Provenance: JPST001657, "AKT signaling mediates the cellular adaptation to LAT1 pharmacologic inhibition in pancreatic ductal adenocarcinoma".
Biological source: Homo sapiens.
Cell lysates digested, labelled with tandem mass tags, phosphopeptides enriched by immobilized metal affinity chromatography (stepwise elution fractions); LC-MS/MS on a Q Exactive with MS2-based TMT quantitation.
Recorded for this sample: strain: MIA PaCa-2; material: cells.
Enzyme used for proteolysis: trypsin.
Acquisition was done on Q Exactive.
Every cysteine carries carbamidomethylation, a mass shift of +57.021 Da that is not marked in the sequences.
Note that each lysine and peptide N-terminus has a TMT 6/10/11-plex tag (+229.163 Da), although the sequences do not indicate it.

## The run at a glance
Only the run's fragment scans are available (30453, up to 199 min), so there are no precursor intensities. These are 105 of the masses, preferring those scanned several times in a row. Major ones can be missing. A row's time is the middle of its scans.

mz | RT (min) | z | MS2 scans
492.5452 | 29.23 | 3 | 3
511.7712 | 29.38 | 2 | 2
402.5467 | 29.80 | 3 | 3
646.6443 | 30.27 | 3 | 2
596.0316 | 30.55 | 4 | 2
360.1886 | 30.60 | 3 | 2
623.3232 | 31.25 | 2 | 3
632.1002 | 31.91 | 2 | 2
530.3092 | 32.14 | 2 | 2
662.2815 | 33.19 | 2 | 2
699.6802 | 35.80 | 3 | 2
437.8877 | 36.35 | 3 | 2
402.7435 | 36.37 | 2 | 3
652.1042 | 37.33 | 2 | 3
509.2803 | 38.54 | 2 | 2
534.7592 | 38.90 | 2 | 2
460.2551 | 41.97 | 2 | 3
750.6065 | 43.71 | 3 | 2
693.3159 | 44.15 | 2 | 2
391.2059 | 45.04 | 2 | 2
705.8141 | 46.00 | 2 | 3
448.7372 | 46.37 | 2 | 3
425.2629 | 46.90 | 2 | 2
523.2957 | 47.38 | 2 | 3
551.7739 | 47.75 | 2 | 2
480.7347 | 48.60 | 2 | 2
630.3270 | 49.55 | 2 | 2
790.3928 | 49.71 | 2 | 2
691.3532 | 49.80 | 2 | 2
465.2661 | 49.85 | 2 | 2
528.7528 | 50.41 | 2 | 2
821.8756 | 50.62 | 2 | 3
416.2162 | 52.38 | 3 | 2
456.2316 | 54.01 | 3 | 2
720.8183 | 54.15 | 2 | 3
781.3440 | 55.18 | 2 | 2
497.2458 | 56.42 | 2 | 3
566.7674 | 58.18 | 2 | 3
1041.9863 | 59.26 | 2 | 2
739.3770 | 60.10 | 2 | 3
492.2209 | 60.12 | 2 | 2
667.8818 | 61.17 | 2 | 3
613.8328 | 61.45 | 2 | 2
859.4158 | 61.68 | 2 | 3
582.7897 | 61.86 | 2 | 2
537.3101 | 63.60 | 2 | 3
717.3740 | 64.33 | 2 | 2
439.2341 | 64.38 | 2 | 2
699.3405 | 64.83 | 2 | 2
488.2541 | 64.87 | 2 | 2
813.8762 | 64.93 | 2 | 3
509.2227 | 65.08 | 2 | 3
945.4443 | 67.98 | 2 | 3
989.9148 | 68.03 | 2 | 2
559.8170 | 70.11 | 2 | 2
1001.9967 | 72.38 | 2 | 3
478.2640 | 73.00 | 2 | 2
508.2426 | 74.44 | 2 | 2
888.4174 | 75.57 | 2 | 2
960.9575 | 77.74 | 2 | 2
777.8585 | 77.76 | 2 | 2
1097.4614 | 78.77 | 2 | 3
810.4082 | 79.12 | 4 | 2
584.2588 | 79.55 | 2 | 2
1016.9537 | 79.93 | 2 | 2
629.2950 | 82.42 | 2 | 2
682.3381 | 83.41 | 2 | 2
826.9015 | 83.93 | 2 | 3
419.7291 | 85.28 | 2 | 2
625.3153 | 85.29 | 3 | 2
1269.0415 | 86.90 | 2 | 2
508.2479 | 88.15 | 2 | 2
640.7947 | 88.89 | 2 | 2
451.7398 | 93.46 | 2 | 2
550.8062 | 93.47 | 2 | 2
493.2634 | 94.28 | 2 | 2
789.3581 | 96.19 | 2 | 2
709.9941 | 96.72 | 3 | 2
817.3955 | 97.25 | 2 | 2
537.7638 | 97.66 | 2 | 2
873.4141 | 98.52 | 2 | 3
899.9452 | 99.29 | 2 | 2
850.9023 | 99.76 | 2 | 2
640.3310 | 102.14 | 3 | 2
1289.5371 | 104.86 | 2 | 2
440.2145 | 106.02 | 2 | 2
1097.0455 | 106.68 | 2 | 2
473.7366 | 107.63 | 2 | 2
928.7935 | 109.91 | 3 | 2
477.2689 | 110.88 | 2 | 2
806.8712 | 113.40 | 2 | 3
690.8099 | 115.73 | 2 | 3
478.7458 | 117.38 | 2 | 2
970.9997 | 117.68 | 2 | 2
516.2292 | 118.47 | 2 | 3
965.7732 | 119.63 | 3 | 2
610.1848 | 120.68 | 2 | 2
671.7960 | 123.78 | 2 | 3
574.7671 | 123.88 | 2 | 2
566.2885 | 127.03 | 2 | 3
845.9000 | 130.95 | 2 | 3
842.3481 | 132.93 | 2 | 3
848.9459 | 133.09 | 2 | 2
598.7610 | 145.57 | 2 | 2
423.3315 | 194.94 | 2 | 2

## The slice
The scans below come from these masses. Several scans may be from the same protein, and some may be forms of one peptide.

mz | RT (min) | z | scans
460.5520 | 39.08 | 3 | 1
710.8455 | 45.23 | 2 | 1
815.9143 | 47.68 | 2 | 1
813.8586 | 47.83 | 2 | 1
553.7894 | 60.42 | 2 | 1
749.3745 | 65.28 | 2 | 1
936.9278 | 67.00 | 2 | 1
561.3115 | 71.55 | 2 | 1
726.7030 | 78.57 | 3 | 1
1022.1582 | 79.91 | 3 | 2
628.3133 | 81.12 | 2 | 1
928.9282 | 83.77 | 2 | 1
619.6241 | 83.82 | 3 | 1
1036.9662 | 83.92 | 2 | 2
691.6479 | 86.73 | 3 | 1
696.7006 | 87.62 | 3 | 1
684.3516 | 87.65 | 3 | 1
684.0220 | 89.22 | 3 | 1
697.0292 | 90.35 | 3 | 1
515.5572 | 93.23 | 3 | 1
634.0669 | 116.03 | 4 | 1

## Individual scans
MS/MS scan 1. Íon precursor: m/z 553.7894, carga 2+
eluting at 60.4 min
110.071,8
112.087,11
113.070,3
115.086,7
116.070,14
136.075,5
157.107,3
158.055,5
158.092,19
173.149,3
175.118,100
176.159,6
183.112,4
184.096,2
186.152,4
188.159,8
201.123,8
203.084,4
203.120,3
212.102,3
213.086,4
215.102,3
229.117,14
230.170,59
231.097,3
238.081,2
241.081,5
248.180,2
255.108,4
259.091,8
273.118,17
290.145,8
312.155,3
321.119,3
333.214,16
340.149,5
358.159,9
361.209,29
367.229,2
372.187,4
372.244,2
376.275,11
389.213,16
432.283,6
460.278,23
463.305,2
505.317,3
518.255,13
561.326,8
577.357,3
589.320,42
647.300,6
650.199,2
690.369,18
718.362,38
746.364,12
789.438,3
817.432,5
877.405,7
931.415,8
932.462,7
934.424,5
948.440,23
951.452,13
Fragment assignments:
- y1 +R, 175.118
- y2 +D, 290.145
- y3 +V, 389.213
- y4 +E, 518.255
- y5 +E, 647.300
- y6 +V, 746.364
- b1 +M, 361.209
- b2 +V, 460.278
- b3 +E, 589.320
- b4 +E, 718.362
- b5 +V, 817.432
- b6 +D, 932.462
- y1-H2O, 157.107
- y1-NH3, 158.092
- y2-NH3, 273.118
- y3-NH3, 372.187
- a1, 333.214
- a2, 432.283
- a3, 561.326
- a4, 690.369
- a5, 789.438
- int VE-CO, 201.123
- int VD, 215.102
- int VE, 229.117
- int EE-CO, 231.097
- int EE-H2O, 241.081
- int EE, 259.091
- int VEE-H2O, 340.149
- int VEE, 358.159
- imm R-NH3, 112.087
- cleaved tag, 230.170
Sequence: MVEEVDR (very strong)

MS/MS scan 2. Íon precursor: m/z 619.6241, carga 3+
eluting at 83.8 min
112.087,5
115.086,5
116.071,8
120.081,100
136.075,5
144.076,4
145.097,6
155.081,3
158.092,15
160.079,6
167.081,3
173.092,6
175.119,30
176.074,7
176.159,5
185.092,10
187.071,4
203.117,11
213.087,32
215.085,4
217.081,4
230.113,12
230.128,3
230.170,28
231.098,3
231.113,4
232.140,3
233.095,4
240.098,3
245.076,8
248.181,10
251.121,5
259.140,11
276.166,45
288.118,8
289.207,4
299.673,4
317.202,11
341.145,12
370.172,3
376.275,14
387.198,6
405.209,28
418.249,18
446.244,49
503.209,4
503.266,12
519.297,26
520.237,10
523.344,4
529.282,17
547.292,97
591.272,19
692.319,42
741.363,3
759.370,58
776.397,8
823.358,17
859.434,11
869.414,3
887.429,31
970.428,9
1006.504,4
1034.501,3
Fragment assignments:
- y1 +R, 175.119
- y2 +T, 276.166
- y3 +E, 405.209
- y4 +D, 520.237
- y5 +A, 591.272
- y6 +T, 692.319
- y7 +M, 823.358
- y8 +F, 970.428
- b1 +S, 317.202
- b2 +E, 446.244
- b3 +T, 547.292
- b5 +PD, 759.370
- b6 +Q, 887.429
- b7 +F, 1034.501
- y1-NH3, 158.092
- y2-NH3, 259.140
- y3-H2O, 387.198
- y4-NH3, 503.209
- b3-H2O, 529.282
- b5-H2O, 741.363
- b6-H2O, 869.414
- a1, 289.207
- a2, 418.249
- a3, 519.297
- a6, 859.434
- a7, 1006.504
- int TA-CO, 145.097
- int TA-H2O, 155.081
- int TA, 173.092
- int PD-CO, 185.092
- int AD, 187.071
- int PD, 213.087
- int MT-H2O, 215.085
- int DE-CO, 217.081
- int ET, 231.098
- int MT, 233.095
- int DE, 245.076
- int TAD, 288.118
- int PDQ, 341.145
- imm R-NH3, 112.087
- imm F, 120.081
- cleaved tag, 230.170
Sequence: SETPDQFMTADETR (very strong)

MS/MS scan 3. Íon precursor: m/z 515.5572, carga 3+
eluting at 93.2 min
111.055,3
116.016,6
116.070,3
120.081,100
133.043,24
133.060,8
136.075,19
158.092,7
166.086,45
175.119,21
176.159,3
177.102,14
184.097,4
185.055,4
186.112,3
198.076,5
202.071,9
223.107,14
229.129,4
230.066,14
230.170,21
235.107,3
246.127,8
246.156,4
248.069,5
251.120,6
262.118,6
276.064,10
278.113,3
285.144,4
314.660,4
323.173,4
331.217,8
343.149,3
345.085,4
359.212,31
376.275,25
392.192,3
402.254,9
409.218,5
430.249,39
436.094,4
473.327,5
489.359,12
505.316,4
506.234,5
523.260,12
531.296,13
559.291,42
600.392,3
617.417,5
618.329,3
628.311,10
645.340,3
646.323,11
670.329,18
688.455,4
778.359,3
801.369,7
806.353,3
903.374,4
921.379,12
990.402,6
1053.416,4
Fragment assignments:
- y1 +F, 166.086
- y2 +G, 223.107
- b1 +E, 359.212
- b2 +A, 430.249
- b3 +E, 559.291
- b4 +S, 646.323
- b5 +C, 806.353
- b6 +D, 921.379
- b4-H2O, 628.311
- b6-H2O, 903.374
- a1, 331.217
- a2, 402.254
- a3, 531.296
- a4, 618.329
- a5, 778.359
- int SC, 248.069
- int CD, 276.064
- int CDC, 436.094
- imm F, 120.081
- imm C(cam), 133.043
- cleaved tag, 230.170
Sequence: EAESCDCLQGF (very strong)

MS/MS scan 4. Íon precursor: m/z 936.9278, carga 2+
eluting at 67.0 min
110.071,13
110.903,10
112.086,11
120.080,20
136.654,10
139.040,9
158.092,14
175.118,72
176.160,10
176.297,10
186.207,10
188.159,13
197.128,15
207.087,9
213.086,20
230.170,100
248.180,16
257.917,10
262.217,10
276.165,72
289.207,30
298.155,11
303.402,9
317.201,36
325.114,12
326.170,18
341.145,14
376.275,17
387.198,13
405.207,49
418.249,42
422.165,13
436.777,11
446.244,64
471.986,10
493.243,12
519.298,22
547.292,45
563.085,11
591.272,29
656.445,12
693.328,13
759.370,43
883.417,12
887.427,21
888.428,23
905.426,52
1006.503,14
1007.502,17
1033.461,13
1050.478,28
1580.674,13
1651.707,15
Against scan 2, this peptide measures about 15.99 Da heavier. Shared peaks include scan 2's b2, b3, b5, b6, y1, y2, y3 and y5.
Fragment assignments:
- y1 +R, 175.118
- y2 +T, 276.165
- y3 +E, 405.207
- y5 +AD, 591.272
- b1 +S, 317.201
- b2 +E, 446.244
- b3 +T, 547.292
- b5 +PD, 759.370
- b6 +Q, 887.427
- y1-NH3, 158.092
- y3-H2O, 387.198
- y9-CH4SO, 1050.478
- a1, 289.207
- a2, 418.249
- a3, 519.298
- int PD, 213.086
- int PDQ, 341.145
- imm R-NH3, 112.086
- imm F, 120.080
- cleaved tag, 230.170
- b6 13C, 888.428
Sequence: SETPDQFM[+15.9949]TADETR (very strong)

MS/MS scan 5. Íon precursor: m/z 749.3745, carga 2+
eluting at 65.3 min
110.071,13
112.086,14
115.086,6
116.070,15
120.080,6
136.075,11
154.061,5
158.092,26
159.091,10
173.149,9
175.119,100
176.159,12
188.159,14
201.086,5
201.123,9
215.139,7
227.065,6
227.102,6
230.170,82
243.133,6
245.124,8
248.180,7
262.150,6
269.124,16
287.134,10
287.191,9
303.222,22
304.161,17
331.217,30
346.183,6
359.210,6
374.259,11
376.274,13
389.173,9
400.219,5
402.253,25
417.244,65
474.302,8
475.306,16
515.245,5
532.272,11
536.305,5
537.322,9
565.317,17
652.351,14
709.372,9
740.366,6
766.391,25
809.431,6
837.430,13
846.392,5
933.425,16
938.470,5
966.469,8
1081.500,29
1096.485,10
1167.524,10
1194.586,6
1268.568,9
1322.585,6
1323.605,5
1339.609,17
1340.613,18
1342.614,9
Fragment assignments:
- y1 +R, 175.119
- y2 +E, 304.161
- y3 +L, 417.244
- y4 +D, 532.272
- y8, 846.392
- y9 +S, 933.425
- y10 +Y, 1096.485
- y11 +A, 1167.524
- b1 +T, 331.217
- b2 +A, 402.253
- b3 +Y, 565.317
- b4 +S, 652.351
- b5 +G, 709.372
- b6 +G, 766.391
- b7 +A, 837.430
- b8 +E, 966.469
- b9 +D, 1081.500
- b10 +L, 1194.586
- y1-NH3, 158.092
- y2-NH3, 287.134
- y3-NH3, 400.219
- y4-NH3, 515.245
- a1, 303.222
- a2, 374.259
- a3, 537.322
- a7, 809.431
- a8, 938.470
- p-H2O^2, 740.366
- int AE, 201.086
- int LE-CO, 215.139
- int LE, 243.133
- imm R-NH3, 112.086
- imm Y, 136.075
- cleaved tag, 230.170
Sequence: TAYSGGAEDLER (very strong)

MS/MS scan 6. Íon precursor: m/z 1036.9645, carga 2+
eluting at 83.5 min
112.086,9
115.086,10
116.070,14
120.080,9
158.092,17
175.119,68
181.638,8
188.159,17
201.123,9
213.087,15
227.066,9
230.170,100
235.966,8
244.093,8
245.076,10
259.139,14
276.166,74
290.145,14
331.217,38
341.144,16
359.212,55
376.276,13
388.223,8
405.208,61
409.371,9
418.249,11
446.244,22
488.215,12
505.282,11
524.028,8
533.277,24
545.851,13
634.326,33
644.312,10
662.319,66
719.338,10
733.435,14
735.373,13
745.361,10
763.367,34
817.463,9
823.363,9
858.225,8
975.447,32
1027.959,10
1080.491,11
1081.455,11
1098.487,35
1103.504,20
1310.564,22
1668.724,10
Against scan 2, the neutral mass is about 216.06 Da heavier. The peaks in common include scan 2's y1, y2, y3 and y7. Shifted by that mass: scan 2's b1 to 533.277 (b3 here), b2 to 662.319 (b4 here), b3 to 763.367 (b5 here), b5 to 975.447 (b7 here), b6 to 1103.504 (b8 here).
Fragment assignments:
- y1 +R, 175.119
- y2 +T, 276.166
- y3 +E, 405.208
- y7, 823.363
- y9 +QF, 1098.487
- y11 +PD, 1310.564
- b1 +E, 359.212
- b2 +S, 446.244
- b3 +S, 533.277
- b4 +E, 662.319
- b5 +T, 763.367
- b7 +PD, 975.447
- b8 +Q, 1103.504
- b13, 1668.724
- y1-NH3, 158.092
- y2-NH3, 259.139
- y9-NH3, 1081.455
- b4-H2O, 644.312
- b5-H2O, 745.361
- a1, 331.217
- a2, 418.249
- a3, 505.282
- a4, 634.326
- a5, 735.373
- p-H2O^2, 1027.959
- int PD, 213.087
- int DE-H2O, 227.066
- int DQ, 244.093
- int DE, 245.076
- int PDQ, 341.144
- int PDQF, 488.215
- imm R-NH3, 112.086
- imm F, 120.080
- cleaved tag, 230.170
Sequence: ESSETPDQFMTADETR (very strong)

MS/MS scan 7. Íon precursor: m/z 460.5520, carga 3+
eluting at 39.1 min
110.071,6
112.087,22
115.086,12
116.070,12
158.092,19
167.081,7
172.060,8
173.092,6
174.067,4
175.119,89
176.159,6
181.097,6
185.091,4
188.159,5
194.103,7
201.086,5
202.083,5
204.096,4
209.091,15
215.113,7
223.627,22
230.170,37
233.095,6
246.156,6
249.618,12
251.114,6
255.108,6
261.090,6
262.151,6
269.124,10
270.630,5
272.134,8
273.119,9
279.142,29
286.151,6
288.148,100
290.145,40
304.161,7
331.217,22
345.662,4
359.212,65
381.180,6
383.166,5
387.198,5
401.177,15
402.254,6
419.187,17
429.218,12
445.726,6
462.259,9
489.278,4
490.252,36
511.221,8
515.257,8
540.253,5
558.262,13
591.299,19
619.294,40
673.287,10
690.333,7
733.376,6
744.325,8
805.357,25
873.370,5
Fragment assignments:
- y1 +R, 175.119
- y2 +D, 290.145
- y3^2 +R, 223.627
- y4^2 +E, 288.148
- y5^2 +D, 345.662
- y6^2 +A, 381.180
- y8^2 +ME, 511.221
- b1 +E, 359.212
- b2 +M, 490.252
- b3 +E, 619.294
- b4 +A, 690.333
- b5 +D, 805.357
- y1-NH3, 158.092
- y2-H2O, 272.134
- y2-NH3, 273.119
- y3-NH3, 429.218
- y3-NH3^2, 215.113
- y4-NH3, 558.262
- y4-H2O^2, 279.142
- y5-NH3, 673.287
- y6-NH3, 744.325
- y7-NH3, 873.370
- a1, 331.217
- a2, 462.259
- a3, 591.299
- int EA-CO, 173.092
- int EA, 201.086
- int ME-CO, 233.095
- int ME, 261.090
- int ER, 286.151
- int DER-H2O, 383.166
- int DER, 401.177
- imm R-NH3, 112.087
- cleaved tag, 230.170
Sequence: EMEADERDR (very strong)

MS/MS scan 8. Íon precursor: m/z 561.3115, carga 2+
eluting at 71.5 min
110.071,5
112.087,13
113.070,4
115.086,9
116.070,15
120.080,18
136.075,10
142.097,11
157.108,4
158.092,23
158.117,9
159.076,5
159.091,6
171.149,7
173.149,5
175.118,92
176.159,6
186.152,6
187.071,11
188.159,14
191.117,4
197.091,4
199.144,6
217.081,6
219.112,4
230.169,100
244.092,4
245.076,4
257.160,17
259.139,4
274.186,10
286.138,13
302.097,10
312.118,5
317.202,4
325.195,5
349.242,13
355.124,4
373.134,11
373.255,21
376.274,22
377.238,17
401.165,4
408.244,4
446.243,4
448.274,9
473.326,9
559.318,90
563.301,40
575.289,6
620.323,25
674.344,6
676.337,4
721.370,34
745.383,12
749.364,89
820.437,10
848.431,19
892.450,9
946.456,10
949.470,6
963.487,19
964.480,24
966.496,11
Fragment assignments:
- y1 +R, 175.118
- y2 +V, 274.186
- y3 +V, 373.255
- y5 +GE, 559.318
- y6 +D, 674.344
- y7 +A, 745.383
- b1 +F, 377.238
- b2 +A, 448.274
- b3 +D, 563.301
- b4 +G, 620.323
- b5 +E, 749.364
- b6 +V, 848.431
- y1-H2O, 157.108
- y1-NH3, 158.092
- y2-NH3, 257.160
- a1, 349.242
- a5, 721.370
- a6, 820.437
- int AD-CO, 159.076
- int VV-CO, 171.149
- int AD, 187.071
- int VV, 199.144
- int ADG, 244.092
- int GEV, 286.138
- int DGE, 302.097
- int ADGE, 373.134
- int DGEV, 401.165
- imm R-NH3, 112.087
- imm F, 120.080
- cleaved tag, 230.169
Sequence: FADGEVVR (very strong)

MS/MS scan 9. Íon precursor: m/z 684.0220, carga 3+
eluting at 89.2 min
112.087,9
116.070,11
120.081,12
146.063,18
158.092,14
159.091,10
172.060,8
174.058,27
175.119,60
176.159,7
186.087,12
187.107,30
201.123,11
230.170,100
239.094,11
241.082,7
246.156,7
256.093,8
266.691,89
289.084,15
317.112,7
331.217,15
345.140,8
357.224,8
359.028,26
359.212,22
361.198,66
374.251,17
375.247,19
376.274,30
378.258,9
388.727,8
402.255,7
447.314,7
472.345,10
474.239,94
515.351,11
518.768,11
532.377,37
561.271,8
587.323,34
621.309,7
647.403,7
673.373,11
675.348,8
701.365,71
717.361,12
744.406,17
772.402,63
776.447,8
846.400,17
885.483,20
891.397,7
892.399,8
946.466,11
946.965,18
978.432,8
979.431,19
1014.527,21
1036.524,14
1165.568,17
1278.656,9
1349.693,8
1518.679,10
Fragment assignments:
- y1 +R, 175.119
- y2 +K, 532.377
- y2^2, 266.691
- y3 +D, 647.403
- y4 +E, 776.447
- y4^2, 388.727
- y6 +ME, 1036.524
- y6^2, 518.768
- y7 +E, 1165.568
- y8 +I, 1278.656
- y9 +A, 1349.693
- y9^2, 675.348
- b1 +E, 359.212
- b2 +D, 474.239
- b3 +I, 587.323
- b4 +N, 701.365
- b5 +A, 772.402
- b6 +I, 885.483
- b7 +E, 1014.527
- b11, 1518.679
- y1-NH3, 158.092
- y2-NH3, 515.351
- a1, 331.217
- a4, 673.373
- a5, 744.406
- int NA, 186.087
- imm R-NH3, 112.087
- cleaved tag, 230.170
Sequence: EDINAIEMEEDKR (very strong)

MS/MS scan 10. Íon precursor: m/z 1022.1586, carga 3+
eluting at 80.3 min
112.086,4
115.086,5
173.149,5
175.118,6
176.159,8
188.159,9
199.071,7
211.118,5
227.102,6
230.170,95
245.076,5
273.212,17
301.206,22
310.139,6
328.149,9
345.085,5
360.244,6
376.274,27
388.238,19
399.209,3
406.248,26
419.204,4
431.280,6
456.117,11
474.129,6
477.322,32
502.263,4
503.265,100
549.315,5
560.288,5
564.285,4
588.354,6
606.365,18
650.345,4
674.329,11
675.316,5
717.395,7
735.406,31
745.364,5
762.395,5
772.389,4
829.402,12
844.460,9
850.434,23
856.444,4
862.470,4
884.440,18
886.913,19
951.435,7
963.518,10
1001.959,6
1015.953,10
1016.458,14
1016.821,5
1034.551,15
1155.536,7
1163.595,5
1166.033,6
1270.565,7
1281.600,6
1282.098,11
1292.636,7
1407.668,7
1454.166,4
Fragment assignments:
- y1 +K, 376.274
- y2 +T, 477.322
- y3 +E, 606.365
- y4 +E, 735.406
- y5 +D, 850.434
- y6 +L, 963.518
- y7 +A, 1034.551
- y8 +E, 1163.595
- y9 +E, 1292.636
- y10 +D, 1407.668
- y21^2, 1281.600
- b1 +A, 301.206
- b2 +S, 388.238
- b3 +N[+0.9840], 503.265
- b4 +G, 560.288
- b5 +N, 674.329
- b6 +A, 745.364
- b9^2 +RPE, 564.285
- b14^2, 829.402
- b15^2 +D, 886.913
- b16^2 +E, 951.435
- b17^2 +E, 1015.953
- y3-H2O, 588.354
- y4-H2O, 717.395
- b7-NH3, 884.440
- a1, 273.212
- a2, 360.244
- int PE, 227.102
- int DE, 245.076
- int PET-H2O, 310.139
- int PET, 328.149
- int GNAR, 399.209
- imm R-NH3, 112.086
- cleaved tag, 230.170
- b17^2 13C, 1016.458
- y21^2 13C, 1282.098
Sequence: ASN[+0.9840]GNARPETVTNDDEEALDEETK (very strong)

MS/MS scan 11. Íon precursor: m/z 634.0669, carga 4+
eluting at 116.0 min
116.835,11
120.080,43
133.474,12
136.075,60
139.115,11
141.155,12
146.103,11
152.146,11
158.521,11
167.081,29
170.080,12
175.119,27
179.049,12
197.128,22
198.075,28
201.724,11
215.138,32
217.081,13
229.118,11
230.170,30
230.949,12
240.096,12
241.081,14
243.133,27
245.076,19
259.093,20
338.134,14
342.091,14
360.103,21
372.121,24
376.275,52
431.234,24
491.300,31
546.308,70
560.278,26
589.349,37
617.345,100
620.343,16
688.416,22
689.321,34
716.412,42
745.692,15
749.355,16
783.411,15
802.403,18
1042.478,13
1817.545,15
Fragment assignments:
- y1 +R, 175.119
- y3 +QQ, 431.234
- y4 +E, 560.278
- y5 +E, 689.321
- y6 +L, 802.403
- b4, 546.308
- b5 +A, 617.345
- b6 +V, 716.412
- y8-H2O, 1042.478
- a5, 589.349
- a6, 688.416
- int DED-H2O, 342.091
- int DED, 360.103
- cleaved tag, 230.170
Sequence: TASGAVDEDALTLEELEEQQR (strong)

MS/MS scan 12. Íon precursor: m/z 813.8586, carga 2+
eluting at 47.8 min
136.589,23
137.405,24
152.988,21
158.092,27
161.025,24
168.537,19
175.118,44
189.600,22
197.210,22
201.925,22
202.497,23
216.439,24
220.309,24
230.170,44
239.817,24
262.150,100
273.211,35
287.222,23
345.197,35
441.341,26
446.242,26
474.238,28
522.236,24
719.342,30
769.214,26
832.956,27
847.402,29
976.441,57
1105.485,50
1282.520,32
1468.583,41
Fragment assignments:
- y1 +R, 175.118
- y2 +S, 262.150
- y4 +ME, 522.236
- y11, 1282.520
- b1 +D, 345.197
- b2 +E, 474.238
- b5 +GTS, 719.342
- b6 +Q, 847.402
- b7 +E, 976.441
- b8 +E, 1105.485
- y1-NH3, 158.092
- a2, 446.242
- cleaved tag, 230.170
Sequence: DEGTSQEEMESR (very strong)

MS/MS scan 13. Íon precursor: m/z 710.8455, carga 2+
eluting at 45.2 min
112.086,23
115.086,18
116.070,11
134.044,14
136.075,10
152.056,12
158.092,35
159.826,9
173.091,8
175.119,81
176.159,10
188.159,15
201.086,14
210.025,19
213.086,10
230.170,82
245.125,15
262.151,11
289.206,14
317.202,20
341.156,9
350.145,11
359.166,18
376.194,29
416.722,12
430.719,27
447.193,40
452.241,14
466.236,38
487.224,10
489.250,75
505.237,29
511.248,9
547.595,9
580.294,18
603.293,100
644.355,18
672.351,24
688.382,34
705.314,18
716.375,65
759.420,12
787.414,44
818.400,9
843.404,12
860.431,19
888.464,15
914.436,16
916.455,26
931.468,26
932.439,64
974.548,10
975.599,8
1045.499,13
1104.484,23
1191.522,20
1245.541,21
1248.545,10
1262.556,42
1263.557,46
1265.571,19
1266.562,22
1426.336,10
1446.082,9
Fragment assignments:
- y1 +R, 175.119
- y2 +S, 262.151
- y3 +N, 376.194
- y4 +E, 505.237
- y6 +AE, 705.314
- y7 +L, 818.400
- y8 +N, 932.439
- y10 +GD, 1104.484
- b1 +S, 317.202
- b3 +GD, 489.250
- b4 +N, 603.293
- b5 +L, 716.375
- b6 +A, 787.414
- b7 +E, 916.455
- b8 +E, 1045.499
- y1-NH3, 158.092
- y2-NH3, 245.125
- y3-NH3, 359.166
- y4-H2O, 487.224
- y8-H2O, 914.436
- a1, 289.206
- a5, 688.382
- a6, 759.420
- a7, 888.464
- int AE-CO, 173.091
- int AE, 201.086
- imm R-NH3, 112.086
- cleaved tag, 230.170
Sequence: SGDNLAEENSR (very strong)

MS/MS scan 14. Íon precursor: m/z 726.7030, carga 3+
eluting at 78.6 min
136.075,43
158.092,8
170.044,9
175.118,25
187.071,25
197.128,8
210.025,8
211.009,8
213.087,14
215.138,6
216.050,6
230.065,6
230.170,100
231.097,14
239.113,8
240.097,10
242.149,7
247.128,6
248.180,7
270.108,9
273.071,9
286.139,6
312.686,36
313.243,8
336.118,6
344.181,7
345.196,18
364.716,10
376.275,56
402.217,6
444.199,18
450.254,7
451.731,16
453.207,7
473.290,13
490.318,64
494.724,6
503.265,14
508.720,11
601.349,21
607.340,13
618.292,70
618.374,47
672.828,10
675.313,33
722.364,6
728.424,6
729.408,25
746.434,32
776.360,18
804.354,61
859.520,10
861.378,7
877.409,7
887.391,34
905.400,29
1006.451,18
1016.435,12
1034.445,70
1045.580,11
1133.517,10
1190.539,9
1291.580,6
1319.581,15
Fragment assignments:
- y1 +K, 376.275
- y2 +N, 490.318
- y3 +Q, 618.374
- y4 +Q, 746.434
- y5 +I, 859.520
- y7 +GE, 1045.580
- b1 +D, 345.196
- b2 +G, 402.217
- b3 +T, 503.265
- b4 +D, 618.292
- b5 +G, 675.313
- b6 +E, 804.354
- b7 +T, 905.400
- b8 +E, 1034.445
- b9 +V, 1133.517
- b10 +G, 1190.539
- b11 +E, 1319.581
- y2-NH3, 473.290
- y3-NH3, 601.349
- y4-H2O, 728.424
- y4-NH3, 729.408
- b7-H2O, 887.391
- b8-H2O, 1016.435
- a6, 776.360
- a7, 877.409
- a8, 1006.451
- a11, 1291.580
- int GE, 187.071
- int ET-H2O, 213.087
- int ET, 231.097
- int IQ, 242.149
- int EVG, 286.139
- cleaved tag, 230.170
Sequence: DGTDGETEVGEIQQNK (very strong)

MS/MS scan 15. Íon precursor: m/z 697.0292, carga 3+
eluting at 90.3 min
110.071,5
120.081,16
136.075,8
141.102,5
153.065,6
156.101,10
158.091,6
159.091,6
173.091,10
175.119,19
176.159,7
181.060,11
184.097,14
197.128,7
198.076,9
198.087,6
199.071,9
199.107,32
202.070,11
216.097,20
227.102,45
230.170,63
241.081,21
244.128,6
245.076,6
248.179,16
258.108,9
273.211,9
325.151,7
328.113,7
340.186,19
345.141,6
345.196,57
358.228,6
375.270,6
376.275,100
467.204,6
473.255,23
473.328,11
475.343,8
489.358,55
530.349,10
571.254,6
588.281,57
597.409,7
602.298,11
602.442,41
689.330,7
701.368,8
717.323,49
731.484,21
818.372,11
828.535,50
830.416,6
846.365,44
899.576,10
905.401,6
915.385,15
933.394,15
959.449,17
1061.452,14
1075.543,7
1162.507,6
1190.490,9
Fragment assignments:
- y1 +K, 376.275
- y2 +L, 489.358
- y3 +L, 602.442
- y4 +E, 731.484
- y5 +P, 828.535
- y6 +A, 899.576
- b1 +N[+0.9840], 345.196
- b2 +Q, 473.255
- b3 +D, 588.281
- b4 +E, 717.323
- b5 +E, 846.365
- b6 +S, 933.394
- b7 +Q, 1061.452
- b8 +E, 1190.490
- b3-NH3, 571.254
- b6-H2O, 915.385
- a4, 689.330
- a5, 818.372
- a6, 905.401
- a8, 1162.507
- int SQ-H2O, 198.087
- int PE-CO, 199.107
- int SQ, 216.097
- int PE, 227.102
- int DE, 245.076
- int QE, 258.108
- int PEL, 340.186
- int ESQ, 345.141
- cleaved tag, 230.170
Sequence: N[+0.9840]QDEESQEAPELLK (very strong)

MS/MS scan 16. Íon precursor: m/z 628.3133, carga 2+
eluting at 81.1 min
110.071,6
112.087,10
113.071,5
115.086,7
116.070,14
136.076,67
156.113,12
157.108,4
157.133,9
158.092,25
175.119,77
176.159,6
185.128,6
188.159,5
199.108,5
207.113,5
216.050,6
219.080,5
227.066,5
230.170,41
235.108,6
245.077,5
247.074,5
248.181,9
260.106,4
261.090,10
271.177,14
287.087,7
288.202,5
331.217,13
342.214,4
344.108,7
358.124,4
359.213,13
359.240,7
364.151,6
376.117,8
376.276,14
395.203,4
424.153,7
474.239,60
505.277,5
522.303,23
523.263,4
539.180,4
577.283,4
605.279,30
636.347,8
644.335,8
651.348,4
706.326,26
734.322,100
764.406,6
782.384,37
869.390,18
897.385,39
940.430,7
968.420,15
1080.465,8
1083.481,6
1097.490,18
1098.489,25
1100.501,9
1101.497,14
Fragment assignments:
- y1 +R, 175.119
- y2 +L, 288.202
- y3 +A, 359.240
- y4 +Y, 522.303
- y5 +E, 651.348
- y6 +M, 782.384
- b1 +E, 359.213
- b2 +D, 474.239
- b3 +M, 605.279
- b4 +E, 734.322
- b5 +Y, 897.385
- b6 +A, 968.420
- y1-H2O, 157.108
- y1-NH3, 158.092
- y2-NH3, 271.177
- y3-NH3, 342.214
- y4-NH3, 505.277
- a1, 331.217
- a3, 577.283
- a4, 706.326
- a5, 869.390
- a6, 940.430
- int AL-CO, 157.133
- int AL, 185.128
- int YA-CO, 207.113
- int DM-CO, 219.080
- int YA, 235.108
- int DM, 247.074
- int ME, 261.090
- int EYA, 364.151
- int DME, 376.117
- int MEY, 424.153
- int DMEY, 539.180
- imm R-NH3, 112.087
- imm Y, 136.076
- cleaved tag, 230.170
Sequence: EDMEYALR (very strong)

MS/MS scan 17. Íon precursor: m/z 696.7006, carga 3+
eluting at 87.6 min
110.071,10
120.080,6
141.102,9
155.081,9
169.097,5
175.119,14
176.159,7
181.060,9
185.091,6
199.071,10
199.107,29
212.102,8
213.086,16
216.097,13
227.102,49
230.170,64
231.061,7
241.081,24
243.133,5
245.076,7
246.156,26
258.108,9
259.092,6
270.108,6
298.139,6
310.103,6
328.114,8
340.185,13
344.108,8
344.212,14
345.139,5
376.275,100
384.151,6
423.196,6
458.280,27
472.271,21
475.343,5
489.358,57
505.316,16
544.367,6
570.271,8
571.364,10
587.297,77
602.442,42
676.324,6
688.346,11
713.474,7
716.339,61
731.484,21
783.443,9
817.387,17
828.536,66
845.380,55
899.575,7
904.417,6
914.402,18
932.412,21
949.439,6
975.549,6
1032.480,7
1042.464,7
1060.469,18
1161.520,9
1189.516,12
Against scan 15, the neutral mass is about 0.99 Da lighter. The peaks in common include that scan's y1, y2, y3, y4, y5 and y6. Shifted by that mass: that scan's b1 to 344.212, b2 to 472.271, b3 to 587.297, b4 to 716.339, b5 to 845.380.
Fragment assignments:
- y1 +K, 376.275
- y2 +L, 489.358
- y3 +L, 602.442
- y4 +E, 731.484
- y5 +P, 828.536
- y6 +A, 899.575
- b1 +N, 344.212
- b2 +Q, 472.271
- b3 +D, 587.297
- b4 +E, 716.339
- b5 +E, 845.380
- b6 +S, 932.412
- b7 +Q, 1060.469
- b8 +E, 1189.516
- y4-H2O, 713.474
- b3-NH3, 570.271
- b6-H2O, 914.402
- b7-H2O, 1042.464
- a4, 688.346
- a5, 817.387
- a6, 904.417
- a7, 1032.480
- a8, 1161.520
- int AP-CO, 141.102
- int AP, 169.097
- int PE-CO, 199.107
- int SQ, 216.097
- int PE, 227.102
- int EE-H2O, 241.081
- int EL, 243.133
- int DE, 245.076
- int QE, 258.108
- int EE, 259.092
- int EAP, 298.139
- int PEL, 340.185
- int ESQ, 345.139
- cleaved tag, 230.170
Sequence: NQDEESQEAPELLK (very strong)

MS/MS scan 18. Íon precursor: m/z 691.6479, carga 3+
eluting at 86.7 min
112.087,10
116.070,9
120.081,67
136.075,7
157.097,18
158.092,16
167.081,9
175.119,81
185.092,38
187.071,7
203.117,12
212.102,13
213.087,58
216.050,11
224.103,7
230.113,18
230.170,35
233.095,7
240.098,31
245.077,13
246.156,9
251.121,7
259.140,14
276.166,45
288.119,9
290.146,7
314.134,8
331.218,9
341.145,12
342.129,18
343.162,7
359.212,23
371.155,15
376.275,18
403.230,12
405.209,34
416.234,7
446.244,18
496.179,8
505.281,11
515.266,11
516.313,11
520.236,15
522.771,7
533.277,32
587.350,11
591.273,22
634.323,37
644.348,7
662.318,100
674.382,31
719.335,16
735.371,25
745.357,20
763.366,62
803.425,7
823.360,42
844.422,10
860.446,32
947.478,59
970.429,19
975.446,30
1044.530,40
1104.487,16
Same neutral mass as scan 6, in a different charge state, but 3 min later. Shared peaks include that scan's b3, b4, b5, b7, y1, y2, y3 and y7.
Fragment assignments:
- y1 +R, 175.119
- y2 +T, 276.166
- y3 +E, 405.209
- y4 +D, 520.236
- y5 +A, 591.273
- y7 +MT, 823.360
- y8 +F, 970.429
- b1 +E, 359.212
- b2 +S, 446.244
- b3 +S, 533.277
- b4 +E, 662.318
- b5 +T, 763.366
- b7 +PD, 975.446
- y1-NH3, 158.092
- y2-NH3, 259.140
- b3-H2O, 515.266
- b5-H2O, 745.357
- a1, 331.218
- a3, 505.281
- a4, 634.323
- a5, 735.371
- int PD-CO, 185.092
- int AD, 187.071
- int PD, 213.087
- int MT, 233.095
- int DE, 245.077
- int TAD, 288.119
- int TPD, 314.134
- int PDQ, 341.145
- imm R-NH3, 112.087
- imm F, 120.081
- cleaved tag, 230.170
Sequence: ESSETPDQFMTADETR (very strong)

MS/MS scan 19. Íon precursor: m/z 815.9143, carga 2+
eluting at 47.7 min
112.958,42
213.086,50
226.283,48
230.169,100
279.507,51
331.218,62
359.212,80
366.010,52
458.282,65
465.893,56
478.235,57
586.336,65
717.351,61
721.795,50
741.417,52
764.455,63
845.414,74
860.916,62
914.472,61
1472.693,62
Fragment assignments:
- y7, 717.351
- y8 +Q, 845.414
- b1 +E, 359.212
- b2 +V, 458.282
- b3 +Q, 586.336
- b6 +AEQ, 914.472
- a1, 331.218
- cleaved tag, 230.169
Sequence: EVQAEQPSSSSPR (strong)

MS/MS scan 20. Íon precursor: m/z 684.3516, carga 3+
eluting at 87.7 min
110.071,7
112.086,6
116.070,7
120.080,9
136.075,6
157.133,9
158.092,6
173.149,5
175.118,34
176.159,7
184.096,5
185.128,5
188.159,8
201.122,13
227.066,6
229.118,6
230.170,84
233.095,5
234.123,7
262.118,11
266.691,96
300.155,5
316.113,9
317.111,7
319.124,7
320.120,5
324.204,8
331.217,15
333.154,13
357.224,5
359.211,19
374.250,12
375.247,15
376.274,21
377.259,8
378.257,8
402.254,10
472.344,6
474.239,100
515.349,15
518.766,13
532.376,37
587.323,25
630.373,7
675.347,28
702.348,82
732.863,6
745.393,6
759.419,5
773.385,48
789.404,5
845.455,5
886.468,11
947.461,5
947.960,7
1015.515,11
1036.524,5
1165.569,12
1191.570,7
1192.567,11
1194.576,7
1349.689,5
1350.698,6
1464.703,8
Against scan 9, this peptide measures about 0.99 Da heavier. Shared peaks include that scan's y1, y2, y2^2, y6, y6^2, y7, y9 and y9^2. Shifted by that mass: that scan's b4 to 702.348, b5 to 773.385, b6 to 886.468, b7 to 1015.515.
Fragment assignments:
- y1 +R, 175.118
- y2 +K, 532.376
- y2^2, 266.691
- y3^2 +D, 324.204
- y6 +MEE, 1036.524
- y6^2, 518.766
- y7 +E, 1165.569
- y9 +AI, 1349.689
- y9^2, 675.347
- y10 +N[+0.9840], 1464.703
- y10^2, 732.863
- y11^2 +I, 789.404
- b1 +E, 359.211
- b2 +D, 474.239
- b3 +I, 587.323
- b4 +N[+0.9840], 702.348
- b5 +A, 773.385
- b6 +I, 886.468
- b7 +E, 1015.515
- y1-NH3, 158.092
- y2-NH3, 515.349
- y3-NH3, 630.373
- y4-NH3, 759.419
- a1, 331.217
- a5, 745.393
- int AI-CO, 157.133
- int AI, 185.128
- int DI-CO, 201.122
- int DI, 229.118
- int IN[+0.9840]A, 300.155
- imm R-NH3, 112.086
- cleaved tag, 230.170
- y9 13C, 1350.698
Sequence: EDIN[+0.9840]AIEMEEDKR (very strong)

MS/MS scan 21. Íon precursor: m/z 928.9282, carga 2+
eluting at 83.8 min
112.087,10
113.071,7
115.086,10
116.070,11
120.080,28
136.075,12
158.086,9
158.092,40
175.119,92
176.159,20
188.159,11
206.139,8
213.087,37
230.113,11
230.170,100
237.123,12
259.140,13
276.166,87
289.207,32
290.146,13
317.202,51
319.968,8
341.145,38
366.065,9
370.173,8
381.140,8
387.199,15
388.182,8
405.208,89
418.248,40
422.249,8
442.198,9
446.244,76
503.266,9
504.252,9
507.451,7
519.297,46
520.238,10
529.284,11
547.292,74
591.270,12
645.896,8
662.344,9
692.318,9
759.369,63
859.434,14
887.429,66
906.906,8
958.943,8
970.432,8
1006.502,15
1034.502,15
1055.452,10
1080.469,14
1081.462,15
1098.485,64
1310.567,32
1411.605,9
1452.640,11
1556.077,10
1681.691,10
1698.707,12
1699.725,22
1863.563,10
The same neutral mass as scan 2, at another charge and at about the same time. Shared peaks include that scan's b7, y1, y2, y3, y4, y5, y6 and y8.
Fragment assignments:
- y1 +R, 175.119
- y2 +T, 276.166
- y3 +E, 405.208
- y4 +D, 520.238
- y5 +A, 591.270
- y6 +T, 692.318
- y8 +FM, 970.432
- y9 +Q, 1098.485
- y11 +PD, 1310.567
- y12 +T, 1411.605
- b1 +S, 317.202
- b2 +E, 446.244
- b3 +T, 547.292
- b5 +PD, 759.369
- b6 +Q, 887.429
- b7 +F, 1034.502
- b11, 1452.640
- y1-NH3, 158.092
- y2-NH3, 259.140
- y3-H2O, 387.199
- y3-NH3, 388.182
- y9-H2O, 1080.469
- y9-NH3, 1081.462
- b3-H2O, 529.284
- a1, 289.207
- a2, 418.248
- a3, 519.297
- a6, 859.434
- a7, 1006.502
- int PD, 213.087
- int PDQ, 341.145
- imm R-NH3, 112.087
- imm F, 120.080
- cleaved tag, 230.170
Sequence: SETPDQFMTADETR (very strong)

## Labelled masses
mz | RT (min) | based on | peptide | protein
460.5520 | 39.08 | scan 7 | EMEADERDR | RBM25
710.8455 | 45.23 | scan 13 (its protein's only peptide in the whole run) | SGDNLAEENSR | OSBPL3 (rests on one peptide)
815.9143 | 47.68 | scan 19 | EVQAEQPSSSSPR | RBMX2
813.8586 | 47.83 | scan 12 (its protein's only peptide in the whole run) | DEGTSQEEMESR | SESN2 (rests on one peptide)
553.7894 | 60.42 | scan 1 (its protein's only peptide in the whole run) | MVEEVDR | PALD1 (rests on one peptide)
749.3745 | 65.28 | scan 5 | TAYSGGAEDLER | RBMX2
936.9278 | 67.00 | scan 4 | SETPDQFM[+15.9949]TADETR | CD44
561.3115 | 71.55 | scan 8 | FADGEVVR | LBR
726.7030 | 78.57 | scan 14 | DGTDGETEVGEIQQNK | ZCCHC8
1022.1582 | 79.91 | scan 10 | ASN[+0.9840]GNARPETVTNDDEEALDEETK | RBM25
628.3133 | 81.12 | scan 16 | EDMEYALR | SRSF9
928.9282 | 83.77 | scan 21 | SETPDQFMTADETR | CD44
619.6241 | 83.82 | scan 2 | SETPDQFMTADETR | CD44
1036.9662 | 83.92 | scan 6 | ESSETPDQFMTADETR | CD44
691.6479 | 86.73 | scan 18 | ESSETPDQFMTADETR | CD44
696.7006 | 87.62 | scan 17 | NQDEESQEAPELLK | ABCF1
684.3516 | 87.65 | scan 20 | EDIN[+0.9840]AIEMEEDKR | RBM25
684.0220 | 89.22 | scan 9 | EDINAIEMEEDKR | RBM25
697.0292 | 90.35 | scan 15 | N[+0.9840]QDEESQEAPELLK | ABCF1
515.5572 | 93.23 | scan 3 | EAESCDCLQGF | TUBB4B (or a close relative)
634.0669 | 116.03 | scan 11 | TASGAVDEDALTLEELEEQQR | ZCCHC8

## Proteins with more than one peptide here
- Scans 2, 4, 6, 18 and 21: 2 peptides of CD44 antigen (CD44, P16070). These scans cover residues 716-731 of its 742 residues.
- Scans 5 and 19: 2 peptides of RNA-binding motif protein, X-linked 2 (RBMX2, Q9Y388). These scans cover residues 178-190 and 229-240 of its 322 residues.
- Scans 7, 9, 10 and 20: 3 peptides of RNA-binding protein 25 (RBM25, P49756). These scans cover residues 178-201, 262-274 and 528-536 of its 843 residues.
- Scans 11 and 14: 2 peptides of Zinc finger CCHC domain-containing protein 8 (ZCCHC8, Q6NZY4). These scans cover residues 340-355 and 505-525 of its 707 residues.